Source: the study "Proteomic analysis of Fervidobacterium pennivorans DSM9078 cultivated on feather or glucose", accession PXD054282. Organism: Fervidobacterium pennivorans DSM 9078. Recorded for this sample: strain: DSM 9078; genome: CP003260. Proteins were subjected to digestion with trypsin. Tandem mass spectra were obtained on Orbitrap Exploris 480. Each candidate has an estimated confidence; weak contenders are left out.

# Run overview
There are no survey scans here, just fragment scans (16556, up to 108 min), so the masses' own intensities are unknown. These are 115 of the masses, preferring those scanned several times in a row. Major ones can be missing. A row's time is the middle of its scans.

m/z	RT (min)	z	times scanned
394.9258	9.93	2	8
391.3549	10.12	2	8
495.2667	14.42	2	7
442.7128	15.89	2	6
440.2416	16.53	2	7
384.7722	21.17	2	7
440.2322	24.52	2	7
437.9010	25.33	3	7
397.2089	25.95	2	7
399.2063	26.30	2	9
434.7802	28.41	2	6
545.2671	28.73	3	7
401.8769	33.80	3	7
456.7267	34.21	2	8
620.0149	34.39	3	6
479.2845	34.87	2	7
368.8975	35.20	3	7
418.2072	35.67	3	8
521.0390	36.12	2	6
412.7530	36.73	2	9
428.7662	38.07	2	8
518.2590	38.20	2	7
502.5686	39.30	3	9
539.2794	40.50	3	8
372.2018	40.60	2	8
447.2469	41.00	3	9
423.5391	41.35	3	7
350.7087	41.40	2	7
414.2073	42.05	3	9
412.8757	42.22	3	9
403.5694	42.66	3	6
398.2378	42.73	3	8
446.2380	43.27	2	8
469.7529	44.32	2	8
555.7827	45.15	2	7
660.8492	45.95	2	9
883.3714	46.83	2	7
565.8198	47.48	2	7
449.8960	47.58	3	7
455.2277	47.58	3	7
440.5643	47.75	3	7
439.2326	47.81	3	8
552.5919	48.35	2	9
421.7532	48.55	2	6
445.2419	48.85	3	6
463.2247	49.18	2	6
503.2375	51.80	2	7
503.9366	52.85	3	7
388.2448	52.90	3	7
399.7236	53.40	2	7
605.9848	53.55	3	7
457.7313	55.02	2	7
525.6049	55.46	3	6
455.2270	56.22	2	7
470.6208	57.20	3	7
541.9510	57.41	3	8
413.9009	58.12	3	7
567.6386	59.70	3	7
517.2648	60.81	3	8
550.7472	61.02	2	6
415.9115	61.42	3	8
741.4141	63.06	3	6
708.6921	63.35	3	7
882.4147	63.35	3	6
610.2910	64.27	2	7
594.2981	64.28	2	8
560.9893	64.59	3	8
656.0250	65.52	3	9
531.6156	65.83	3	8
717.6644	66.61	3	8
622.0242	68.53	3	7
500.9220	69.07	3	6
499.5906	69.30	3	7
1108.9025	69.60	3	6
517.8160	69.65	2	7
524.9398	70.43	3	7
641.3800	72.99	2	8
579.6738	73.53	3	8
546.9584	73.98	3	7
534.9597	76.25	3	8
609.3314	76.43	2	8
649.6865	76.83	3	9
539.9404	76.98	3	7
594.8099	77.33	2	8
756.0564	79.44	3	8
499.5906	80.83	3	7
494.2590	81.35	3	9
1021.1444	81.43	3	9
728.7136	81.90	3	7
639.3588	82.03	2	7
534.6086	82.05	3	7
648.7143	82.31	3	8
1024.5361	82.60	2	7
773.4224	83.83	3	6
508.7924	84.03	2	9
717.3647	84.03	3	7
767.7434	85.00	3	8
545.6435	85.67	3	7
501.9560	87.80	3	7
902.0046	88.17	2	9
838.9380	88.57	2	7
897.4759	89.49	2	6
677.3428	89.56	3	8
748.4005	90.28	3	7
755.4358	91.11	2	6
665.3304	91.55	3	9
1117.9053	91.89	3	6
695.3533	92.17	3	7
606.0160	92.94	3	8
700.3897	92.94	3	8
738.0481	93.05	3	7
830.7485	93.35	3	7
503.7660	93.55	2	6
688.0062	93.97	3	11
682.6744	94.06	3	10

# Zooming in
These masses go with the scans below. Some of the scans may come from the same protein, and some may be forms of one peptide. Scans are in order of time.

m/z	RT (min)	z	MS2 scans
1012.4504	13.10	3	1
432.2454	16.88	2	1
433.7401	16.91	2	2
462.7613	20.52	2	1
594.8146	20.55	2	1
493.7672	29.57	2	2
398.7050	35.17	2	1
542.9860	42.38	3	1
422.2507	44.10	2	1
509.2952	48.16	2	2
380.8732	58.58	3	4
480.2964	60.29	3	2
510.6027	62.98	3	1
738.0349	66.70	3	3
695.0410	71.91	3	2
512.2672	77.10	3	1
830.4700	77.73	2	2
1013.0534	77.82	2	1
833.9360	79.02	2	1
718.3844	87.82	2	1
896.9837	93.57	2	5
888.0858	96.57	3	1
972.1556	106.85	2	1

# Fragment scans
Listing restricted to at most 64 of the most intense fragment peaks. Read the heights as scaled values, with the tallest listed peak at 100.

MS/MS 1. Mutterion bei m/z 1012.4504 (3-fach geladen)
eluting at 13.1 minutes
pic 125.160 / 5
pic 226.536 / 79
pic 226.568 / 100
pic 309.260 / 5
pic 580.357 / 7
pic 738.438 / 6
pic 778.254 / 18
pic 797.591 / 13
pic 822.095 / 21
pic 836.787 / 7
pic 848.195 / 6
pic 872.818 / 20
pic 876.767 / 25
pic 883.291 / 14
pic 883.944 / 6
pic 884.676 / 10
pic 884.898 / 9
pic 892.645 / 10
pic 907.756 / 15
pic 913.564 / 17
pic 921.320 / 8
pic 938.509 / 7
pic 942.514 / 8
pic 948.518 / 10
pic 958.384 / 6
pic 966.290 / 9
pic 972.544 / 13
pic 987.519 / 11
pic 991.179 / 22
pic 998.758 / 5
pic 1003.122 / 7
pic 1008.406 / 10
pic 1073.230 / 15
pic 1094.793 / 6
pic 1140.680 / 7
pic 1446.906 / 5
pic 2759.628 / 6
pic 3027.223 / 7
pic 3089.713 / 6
Proposed sequence: no confident match

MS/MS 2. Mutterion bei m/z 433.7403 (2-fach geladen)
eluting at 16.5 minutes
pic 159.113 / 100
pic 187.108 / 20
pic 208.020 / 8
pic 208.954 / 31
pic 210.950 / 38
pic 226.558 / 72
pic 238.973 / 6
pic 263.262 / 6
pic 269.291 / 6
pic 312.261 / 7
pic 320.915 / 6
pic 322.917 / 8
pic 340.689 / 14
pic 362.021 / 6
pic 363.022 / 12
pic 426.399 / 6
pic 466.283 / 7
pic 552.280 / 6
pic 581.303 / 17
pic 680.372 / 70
Proposed sequence: SVVDRYK (highly likely, 95%)
Protein: Glycosyltransferase (Ferpe_0502, H9UAU7)
Assignments:
a2 159.113
y5 680.372
b2 187.108
y4 581.303
y5++ 340.689
y3 466.283

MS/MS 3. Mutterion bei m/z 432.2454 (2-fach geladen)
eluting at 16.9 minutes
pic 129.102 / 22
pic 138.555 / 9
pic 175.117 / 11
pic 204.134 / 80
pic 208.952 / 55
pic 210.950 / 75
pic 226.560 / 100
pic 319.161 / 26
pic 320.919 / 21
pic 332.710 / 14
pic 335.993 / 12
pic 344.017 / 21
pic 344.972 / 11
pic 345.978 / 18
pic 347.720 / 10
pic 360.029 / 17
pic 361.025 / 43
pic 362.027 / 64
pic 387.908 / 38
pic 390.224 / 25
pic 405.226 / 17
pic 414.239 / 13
Proposed sequence: unidentified

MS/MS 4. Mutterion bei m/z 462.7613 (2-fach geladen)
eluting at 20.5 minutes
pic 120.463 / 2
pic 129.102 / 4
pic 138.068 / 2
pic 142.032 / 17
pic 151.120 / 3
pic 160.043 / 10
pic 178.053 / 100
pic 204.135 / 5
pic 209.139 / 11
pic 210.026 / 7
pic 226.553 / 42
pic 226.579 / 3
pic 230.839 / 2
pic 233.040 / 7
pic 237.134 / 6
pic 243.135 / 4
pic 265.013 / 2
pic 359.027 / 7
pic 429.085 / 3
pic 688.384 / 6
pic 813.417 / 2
Proposed sequence: HVIEIEGK (highly likely, 90%)
Protein: 3-oxoacid CoA-transferase, A subunit (Ferpe_0536, H9UAY1)
Assignments:
a2 209.139
y6 688.384
b2 237.134
y2 204.135
y1-H2O 129.102

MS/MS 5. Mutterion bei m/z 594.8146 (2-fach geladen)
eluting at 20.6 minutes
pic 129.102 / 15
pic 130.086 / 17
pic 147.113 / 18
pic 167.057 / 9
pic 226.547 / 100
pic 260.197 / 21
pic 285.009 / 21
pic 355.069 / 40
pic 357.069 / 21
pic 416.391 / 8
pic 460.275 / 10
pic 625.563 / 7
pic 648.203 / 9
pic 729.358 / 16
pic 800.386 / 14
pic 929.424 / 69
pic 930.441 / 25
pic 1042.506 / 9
Proposed sequence: NREISEAELK (more likely than not, 70%); or NRELSEAELK (less likely, 20%)
The I/L forms fit the peaks equally well.
Protein: Glycosyltransferase (Ferpe_0502, H9UAU7)
Assignments (top candidate):
b8 929.424
y2 260.197
y1 147.113
y1-NH3 130.086
b6 729.358
y1-H2O 129.102
b7 800.386
y4 460.275
b9 1042.506

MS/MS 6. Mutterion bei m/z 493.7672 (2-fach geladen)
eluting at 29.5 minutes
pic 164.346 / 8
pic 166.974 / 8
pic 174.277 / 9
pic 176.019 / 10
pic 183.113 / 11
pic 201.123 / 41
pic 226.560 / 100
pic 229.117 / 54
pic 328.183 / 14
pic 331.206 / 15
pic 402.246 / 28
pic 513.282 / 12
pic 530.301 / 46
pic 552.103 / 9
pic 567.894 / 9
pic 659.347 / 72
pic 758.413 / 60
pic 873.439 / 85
Proposed sequence: IDVEQAGVR (almost certain, 99%)
Protein: Zn-dependent protease-like protein (Ferpe_1909, H9UEL5)
Assignments:
y8 873.439
y6 659.347
y7 758.413
b2 229.117
y5 530.301
a2 201.123
y4 402.246
y3 331.206
b3 328.183
y5-NH3 513.282

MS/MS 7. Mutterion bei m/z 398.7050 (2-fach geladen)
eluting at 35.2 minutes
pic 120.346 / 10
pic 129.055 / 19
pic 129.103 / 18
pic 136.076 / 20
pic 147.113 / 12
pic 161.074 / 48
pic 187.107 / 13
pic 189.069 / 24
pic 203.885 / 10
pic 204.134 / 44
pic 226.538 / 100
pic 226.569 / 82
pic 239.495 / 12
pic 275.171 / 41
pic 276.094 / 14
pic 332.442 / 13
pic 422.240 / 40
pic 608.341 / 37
Proposed sequence: GMSVFAGK (almost certain, 99%)
Protein: Zn-dependent protease-like protein (Ferpe_1909, H9UEL5)
Assignments:
a2 161.074
y2 204.134
y3 275.171
y4 422.240
y6 608.341
b2 189.069
y1-H2O 129.103
y2-NH3 187.107
y1 147.113

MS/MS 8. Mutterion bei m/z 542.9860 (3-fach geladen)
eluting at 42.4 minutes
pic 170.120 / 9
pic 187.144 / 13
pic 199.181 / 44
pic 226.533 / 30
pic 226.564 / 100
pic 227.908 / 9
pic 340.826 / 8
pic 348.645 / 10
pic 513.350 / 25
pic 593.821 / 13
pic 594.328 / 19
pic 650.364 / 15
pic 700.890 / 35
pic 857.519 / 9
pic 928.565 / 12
Proposed sequence: LLTLEEATKDKPIR (highly likely, 90%)
Protein: 2-oxoacid:ferredoxin oxidoreductase, beta subunit (Ferpe_1200, H9UCP5)
Assignments:
a2 199.181
y12++ 700.890
y4 513.350
y10++ isotope 594.328
y11++ 650.364
y10++ 593.821
y8 928.565
y7 857.519

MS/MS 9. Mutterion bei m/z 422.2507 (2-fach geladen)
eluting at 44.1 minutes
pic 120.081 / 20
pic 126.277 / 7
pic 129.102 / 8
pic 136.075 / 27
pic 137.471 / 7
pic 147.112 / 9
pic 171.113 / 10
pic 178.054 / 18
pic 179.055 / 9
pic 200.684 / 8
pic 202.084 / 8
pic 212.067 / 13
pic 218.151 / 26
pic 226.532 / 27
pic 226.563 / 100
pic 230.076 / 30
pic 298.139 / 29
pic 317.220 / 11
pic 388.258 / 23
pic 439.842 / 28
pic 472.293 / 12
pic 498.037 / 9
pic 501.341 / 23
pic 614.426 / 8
Proposed sequence: DNILAVAK (almost certain, 99%)
Protein: Zn-dependent protease-like protein (Ferpe_1909, H9UEL5)
Assignments:
b2 230.076
y2 218.151
y5 501.341
y4 388.258
b2-H2O 212.067
y3 317.220
y1 147.112
y1-H2O 129.102
y6 614.426
a2 202.084

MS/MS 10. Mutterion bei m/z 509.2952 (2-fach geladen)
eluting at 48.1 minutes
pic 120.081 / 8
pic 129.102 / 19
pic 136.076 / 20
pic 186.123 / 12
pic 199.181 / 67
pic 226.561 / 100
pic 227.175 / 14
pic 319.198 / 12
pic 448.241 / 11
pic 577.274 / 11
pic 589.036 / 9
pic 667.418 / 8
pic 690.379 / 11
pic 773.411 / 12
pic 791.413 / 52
Proposed sequence: LLTLEEATK (almost certain, 99%)
Protein: 2-oxoacid:ferredoxin oxidoreductase, beta subunit (Ferpe_1200, H9UCP5)
Assignments:
a2 199.181
y7 791.413
y1-H2O 129.102
b2 227.175
y3 319.198
y7-H2O 773.411
y4 448.241
y5 577.274
y6 690.379

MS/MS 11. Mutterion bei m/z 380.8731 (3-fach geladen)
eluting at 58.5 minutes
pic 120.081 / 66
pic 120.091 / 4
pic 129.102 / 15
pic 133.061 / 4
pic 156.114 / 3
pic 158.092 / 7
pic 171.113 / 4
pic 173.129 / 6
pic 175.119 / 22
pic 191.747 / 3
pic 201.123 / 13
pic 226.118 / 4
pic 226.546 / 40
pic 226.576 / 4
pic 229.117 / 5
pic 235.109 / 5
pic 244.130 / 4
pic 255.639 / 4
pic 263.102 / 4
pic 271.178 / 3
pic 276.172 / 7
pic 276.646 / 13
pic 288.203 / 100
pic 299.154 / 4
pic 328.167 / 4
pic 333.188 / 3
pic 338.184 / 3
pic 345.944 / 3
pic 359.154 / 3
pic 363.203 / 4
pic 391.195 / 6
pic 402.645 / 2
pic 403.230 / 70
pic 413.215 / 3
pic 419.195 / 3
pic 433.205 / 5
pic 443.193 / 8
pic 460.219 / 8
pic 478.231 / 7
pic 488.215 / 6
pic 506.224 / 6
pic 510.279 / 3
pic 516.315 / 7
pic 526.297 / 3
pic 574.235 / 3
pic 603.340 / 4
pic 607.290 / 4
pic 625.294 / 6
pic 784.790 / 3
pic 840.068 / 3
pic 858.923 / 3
Proposed sequence: FKDFSIDLR (almost certain, 99%)
Protein: Zn-dependent protease-like protein (Ferpe_1909, H9UEL5)
Assignments:
y2 288.203
y3 403.230
immonium F 120.081
y1 175.119
internal-SI 201.123
internal-KDFS 478.231
y4 516.315
b2 276.172
y1-NH3 158.092
b5 625.294
b3 391.195
internal-SI-CO 173.129
internal-FS 235.109
internal-ID 229.117
b5-H2O 607.290
a3 363.203
y5 603.340
internal-KD 244.130
internal-DF 263.102
y2-NH3 271.178

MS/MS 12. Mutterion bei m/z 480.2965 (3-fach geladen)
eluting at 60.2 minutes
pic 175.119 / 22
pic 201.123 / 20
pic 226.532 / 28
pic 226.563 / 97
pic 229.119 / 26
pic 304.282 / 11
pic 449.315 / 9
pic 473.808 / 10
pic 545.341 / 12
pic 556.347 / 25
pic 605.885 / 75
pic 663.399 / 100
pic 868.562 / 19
Proposed sequence: IDVSRPIITVVAR (more likely than not, 80%); or IDVSRPLITVVAR (less likely, 20%)
The I/L forms fit the peaks equally well.
Protein: Glycosyltransferase (Ferpe_0502, H9UAU7)
Assignments (top candidate):
y12++ 663.399
y11++ 605.885
b2 229.119
y10++ 556.347
y1 175.119
a2 201.123
y8 868.562
y5 545.341

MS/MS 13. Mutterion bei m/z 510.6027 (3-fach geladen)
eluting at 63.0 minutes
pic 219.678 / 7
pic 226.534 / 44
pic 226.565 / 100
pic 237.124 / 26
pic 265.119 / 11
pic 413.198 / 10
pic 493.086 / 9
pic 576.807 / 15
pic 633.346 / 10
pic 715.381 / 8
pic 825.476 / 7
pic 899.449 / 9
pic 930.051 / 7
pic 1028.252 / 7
Proposed sequence: TYIPRPSMYVFR (highly likely, 90%)
Protein: Beta-glucosidase/6-phospho-beta-glucosidase/beta-galactosidase (Ferpe_1843, H9UEF1)
Assignments:
a2 237.124
y9++ 576.807
b2 265.119
y10++ 633.346
y7 899.449

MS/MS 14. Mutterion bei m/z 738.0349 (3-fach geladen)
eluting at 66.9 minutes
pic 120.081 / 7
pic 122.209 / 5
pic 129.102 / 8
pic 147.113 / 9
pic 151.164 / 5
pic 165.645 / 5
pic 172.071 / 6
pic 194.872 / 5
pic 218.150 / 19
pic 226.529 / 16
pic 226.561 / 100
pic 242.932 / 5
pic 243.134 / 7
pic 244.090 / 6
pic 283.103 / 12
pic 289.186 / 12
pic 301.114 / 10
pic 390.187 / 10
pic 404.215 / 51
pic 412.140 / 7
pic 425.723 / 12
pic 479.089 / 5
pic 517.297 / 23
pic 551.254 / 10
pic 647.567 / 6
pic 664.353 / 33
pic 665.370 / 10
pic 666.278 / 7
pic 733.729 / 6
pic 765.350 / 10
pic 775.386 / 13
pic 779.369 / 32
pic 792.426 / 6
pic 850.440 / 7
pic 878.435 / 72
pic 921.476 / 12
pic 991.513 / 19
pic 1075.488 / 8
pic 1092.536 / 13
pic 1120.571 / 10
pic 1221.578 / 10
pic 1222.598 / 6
Proposed sequence: no confident match
Some peaks fit a peptide that may have been co-isolated: LGEHNIDVLEGNEQFINAAK (3+), giving y1 147.113, y2 218.150, y3 289.186, b5 551.254, b7 779.369, b8 878.435, b10 1120.571

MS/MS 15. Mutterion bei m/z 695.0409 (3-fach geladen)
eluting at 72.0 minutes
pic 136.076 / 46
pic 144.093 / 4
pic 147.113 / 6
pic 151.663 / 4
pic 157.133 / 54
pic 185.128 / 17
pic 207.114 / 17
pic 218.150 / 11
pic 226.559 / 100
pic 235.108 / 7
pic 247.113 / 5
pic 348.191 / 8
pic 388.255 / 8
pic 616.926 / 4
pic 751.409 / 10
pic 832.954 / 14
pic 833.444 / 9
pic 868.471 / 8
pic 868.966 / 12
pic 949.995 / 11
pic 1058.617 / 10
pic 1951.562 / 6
Relative to scan 9, the neutral mass is about 1239.61 Da heavier. Shared peaks include scan 9's y1, y2 and y4.
Proposed sequence: AIYAYTNDLSKDNILAVAK (highly likely, 90%)
Protein: Zn-dependent protease-like protein (Ferpe_1909, H9UEL5)
Assignments:
a2 157.133
immonium Y 136.076
internal-YA-CO 207.114
b2 185.128
y16++ isotope 868.966
y17++ 949.995
y2 218.150
y10 1058.617
y14++ 751.409
y4 388.255
b3 348.191
y16++ 868.471
internal-YA 235.108
y1 147.113

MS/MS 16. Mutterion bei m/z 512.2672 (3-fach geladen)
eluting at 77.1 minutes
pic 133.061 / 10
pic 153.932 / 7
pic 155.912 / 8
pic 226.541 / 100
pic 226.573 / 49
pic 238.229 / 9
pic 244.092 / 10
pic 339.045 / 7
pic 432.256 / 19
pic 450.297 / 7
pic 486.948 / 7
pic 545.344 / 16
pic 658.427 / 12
Proposed sequence: DQNEFDKIISLGR (highly likely, 85%); or DQNEFDKIISIGR (less likely, 5%)
The I/L forms fit the peaks equally well.
Protein: SagB-type dehydrogenase domain protein (Ferpe_1310, H9UCZ4)
Assignments (top candidate):
y4 432.256
y5 545.344
y6 658.427
b2 244.092

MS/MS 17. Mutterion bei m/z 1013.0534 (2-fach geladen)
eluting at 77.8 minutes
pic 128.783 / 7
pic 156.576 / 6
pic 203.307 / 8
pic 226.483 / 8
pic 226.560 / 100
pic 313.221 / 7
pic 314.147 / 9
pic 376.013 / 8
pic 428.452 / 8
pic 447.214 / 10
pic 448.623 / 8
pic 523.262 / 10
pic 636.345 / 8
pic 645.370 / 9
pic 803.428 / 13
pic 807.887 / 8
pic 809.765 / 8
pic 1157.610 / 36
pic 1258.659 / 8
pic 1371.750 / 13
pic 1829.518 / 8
Proposed sequence: AGGAGLGGILTPTGVGTVVENGK (highly likely, 90%)
Protein: 3-oxoacid CoA-transferase, A subunit (Ferpe_0536, H9UAY1)
Assignments:
y12 1157.610
y8 803.428
y14 1371.750
b8-H2O 523.262
y4 447.214
b5 314.147
b9-H2O 636.345
y13 1258.659

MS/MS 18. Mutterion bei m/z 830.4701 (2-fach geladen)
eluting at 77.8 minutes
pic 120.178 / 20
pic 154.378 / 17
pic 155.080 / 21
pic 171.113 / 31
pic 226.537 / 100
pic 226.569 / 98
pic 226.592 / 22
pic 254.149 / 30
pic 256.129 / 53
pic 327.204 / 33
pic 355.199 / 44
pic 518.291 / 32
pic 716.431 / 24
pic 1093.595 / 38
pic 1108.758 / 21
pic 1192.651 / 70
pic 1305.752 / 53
Proposed sequence: TPGVLVDYVVVSQGVK (more likely than not, 70%); or TPGVIVDYVVVSQGVK (less likely, 20%)
The I/L forms fit the peaks equally well.
Protein: 3-oxoacid CoA-transferase, A subunit (Ferpe_0536, H9UAY1)
Assignments (top candidate):
y11 1192.651
b3 256.129
y12 1305.752
b4 355.199
y10 1093.595
a4 327.204
y5 518.291
a2 171.113
internal-PGV 254.149
y7 716.431
internal-PG 155.080

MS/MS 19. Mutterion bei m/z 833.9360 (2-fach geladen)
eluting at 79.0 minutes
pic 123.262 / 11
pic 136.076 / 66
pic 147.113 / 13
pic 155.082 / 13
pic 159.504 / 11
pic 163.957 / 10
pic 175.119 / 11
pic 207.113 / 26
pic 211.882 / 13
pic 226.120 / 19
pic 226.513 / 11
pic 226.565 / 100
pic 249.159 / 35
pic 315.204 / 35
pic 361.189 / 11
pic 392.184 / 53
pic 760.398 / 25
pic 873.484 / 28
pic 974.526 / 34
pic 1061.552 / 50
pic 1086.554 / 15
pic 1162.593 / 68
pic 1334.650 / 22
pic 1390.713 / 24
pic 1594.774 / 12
Proposed sequence: LYDITSTLTNEIQR (almost certain, 99%)
Protein: Uncharacterized protein (Ferpe_1377, H9UD60)
Assignments:
y10 1162.593
immonium Y 136.076
b3 392.184
y9 1061.552
a2 249.159
y8 974.526
y7 873.484
y6 760.398
y12 1390.713
y1 175.119

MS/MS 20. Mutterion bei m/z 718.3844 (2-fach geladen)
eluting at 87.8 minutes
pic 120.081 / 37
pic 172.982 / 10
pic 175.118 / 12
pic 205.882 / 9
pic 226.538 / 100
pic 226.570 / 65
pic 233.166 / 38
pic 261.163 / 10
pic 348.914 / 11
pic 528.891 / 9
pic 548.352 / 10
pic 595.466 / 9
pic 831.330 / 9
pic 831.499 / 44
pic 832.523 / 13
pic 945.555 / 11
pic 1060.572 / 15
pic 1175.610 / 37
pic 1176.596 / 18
Proposed sequence: FIDDNPSVLFLR (almost certain, 99%)
Protein: Acetyl-CoA hydrolase (Ferpe_0634, H9UB70)
Assignments:
y7 831.499
a2 233.166
immonium F 120.081
y10 1175.610
y9 1060.572
y1 175.118
y8 945.555
b2 261.163
y4 548.352

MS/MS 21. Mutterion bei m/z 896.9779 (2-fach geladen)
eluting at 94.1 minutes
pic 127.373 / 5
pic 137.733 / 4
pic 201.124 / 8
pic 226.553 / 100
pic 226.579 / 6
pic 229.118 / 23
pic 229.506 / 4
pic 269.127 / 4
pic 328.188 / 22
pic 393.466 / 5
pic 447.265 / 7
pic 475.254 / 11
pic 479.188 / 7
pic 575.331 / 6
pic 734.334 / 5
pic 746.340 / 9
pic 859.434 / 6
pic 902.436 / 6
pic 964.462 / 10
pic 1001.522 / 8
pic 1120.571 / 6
Proposed sequence: no reliable match

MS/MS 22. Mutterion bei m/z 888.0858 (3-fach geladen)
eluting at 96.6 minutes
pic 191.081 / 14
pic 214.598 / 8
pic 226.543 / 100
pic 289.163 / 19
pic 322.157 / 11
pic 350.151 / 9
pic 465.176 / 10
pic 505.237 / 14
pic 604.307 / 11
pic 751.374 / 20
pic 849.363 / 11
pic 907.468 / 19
Proposed sequence: YWDYDQNVLITNTEGVFVTDNR (highly likely, 90%)
Protein: Zn-dependent protease-like protein (Ferpe_1909, H9UEL5)
Assignments:
y6 751.374
y8 907.468
y2 289.163
y4 505.237
y5 604.307
a2 322.157
b3 465.176
b2 350.151

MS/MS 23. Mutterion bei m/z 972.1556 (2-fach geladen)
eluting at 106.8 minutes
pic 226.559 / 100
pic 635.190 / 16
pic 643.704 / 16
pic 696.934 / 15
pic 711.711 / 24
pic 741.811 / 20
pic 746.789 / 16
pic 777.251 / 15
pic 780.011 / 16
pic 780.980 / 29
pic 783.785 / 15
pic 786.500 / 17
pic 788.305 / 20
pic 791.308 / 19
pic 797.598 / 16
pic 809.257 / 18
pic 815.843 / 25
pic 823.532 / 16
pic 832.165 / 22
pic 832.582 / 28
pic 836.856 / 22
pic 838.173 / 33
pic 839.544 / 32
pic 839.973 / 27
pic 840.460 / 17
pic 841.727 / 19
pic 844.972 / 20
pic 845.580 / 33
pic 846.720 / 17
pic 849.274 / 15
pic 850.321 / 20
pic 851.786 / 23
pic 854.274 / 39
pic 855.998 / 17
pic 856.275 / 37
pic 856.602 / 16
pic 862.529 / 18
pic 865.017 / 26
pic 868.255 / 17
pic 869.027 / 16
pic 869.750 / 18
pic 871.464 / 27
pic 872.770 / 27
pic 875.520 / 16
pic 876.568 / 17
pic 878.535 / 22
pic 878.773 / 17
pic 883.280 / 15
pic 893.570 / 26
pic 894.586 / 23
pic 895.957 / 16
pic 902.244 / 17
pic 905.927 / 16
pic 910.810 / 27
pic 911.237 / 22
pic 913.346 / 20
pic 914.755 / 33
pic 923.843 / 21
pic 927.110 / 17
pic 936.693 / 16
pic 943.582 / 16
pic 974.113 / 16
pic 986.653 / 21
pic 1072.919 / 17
Proposed sequence: not identified

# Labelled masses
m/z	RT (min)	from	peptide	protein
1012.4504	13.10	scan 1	no label	-
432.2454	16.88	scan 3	no label	-
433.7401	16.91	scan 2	SVVDRYK	Glycosyltransferase (H9UAU7)
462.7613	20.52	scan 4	HVIEIEGK	3-oxoacid CoA-transferase, A subunit (H9UAY1)
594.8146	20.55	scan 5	NREISEAELK (I or L uncertain)	Glycosyltransferase (H9UAU7)
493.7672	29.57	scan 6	IDVEQAGVR	Zn-dependent protease-like protein (H9UEL5)
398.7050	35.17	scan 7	GMSVFAGK	Zn-dependent protease-like protein (H9UEL5)
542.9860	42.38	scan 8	LLTLEEATKDKPIR	2-oxoacid:ferredoxin oxidoreductase, beta subunit (H9UCP5)
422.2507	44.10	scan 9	DNILAVAK	Zn-dependent protease-like protein (H9UEL5)
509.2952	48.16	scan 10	LLTLEEATK	2-oxoacid:ferredoxin oxidoreductase, beta subunit (H9UCP5)
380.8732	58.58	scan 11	FKDFSIDLR	Zn-dependent protease-like protein (H9UEL5)
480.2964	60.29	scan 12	IDVSRPIITVVAR (I or L uncertain)	Glycosyltransferase (H9UAU7)
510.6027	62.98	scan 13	TYIPRPSMYVFR	Beta-glucosidase/6-phospho-beta-glucosidase/beta-galactosidase (H9UEF1)
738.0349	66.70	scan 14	no label	-
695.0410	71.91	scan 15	AIYAYTNDLSKDNILAVAK	Zn-dependent protease-like protein (H9UEL5)
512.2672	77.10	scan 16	DQNEFDKIISLGR	SagB-type dehydrogenase domain protein (H9UCZ4)
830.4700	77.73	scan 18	TPGVLVDYVVVSQGVK (I or L uncertain)	3-oxoacid CoA-transferase, A subunit (H9UAY1)
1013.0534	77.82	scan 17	AGGAGLGGILTPTGVGTVVENGK	3-oxoacid CoA-transferase, A subunit (H9UAY1)
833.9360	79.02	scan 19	LYDITSTLTNEIQR	Uncharacterized protein (H9UD60)
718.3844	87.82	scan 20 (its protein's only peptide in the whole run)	FIDDNPSVLFLR	Acetyl-CoA hydrolase (H9UB70) (rests on one peptide)
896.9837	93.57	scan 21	no label	-
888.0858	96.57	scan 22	YWDYDQNVLITNTEGVFVTDNR	Zn-dependent protease-like protein (H9UEL5)
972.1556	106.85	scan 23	no label	-

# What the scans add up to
- Scans 2, 5 and 12: 3 peptides of Glycosyltransferase (Ferpe_0502, H9UAU7). These scans cover residues 201-230 of its 406 residues.
- Scans 4, 17 and 18: 3 peptides of 3-oxoacid CoA-transferase, A subunit (Ferpe_0536, H9UAY1). These scans cover residues 107-137 and 203-218 of its 218 residues.
- Scans 6, 7, 9, 11, 15 and 22: 6 peptides of Zn-dependent protease-like protein (Ferpe_1909, H9UEL5). These scans cover residues 65-83, 94-102, 149-170, 206-214 and 262-269 of its 465 residues.
- Scans 8 and 10: 2 peptides of 2-oxoacid:ferredoxin oxidoreductase, beta subunit (Ferpe_1200, H9UCP5). These scans cover residues 311-324 of its 324 residues.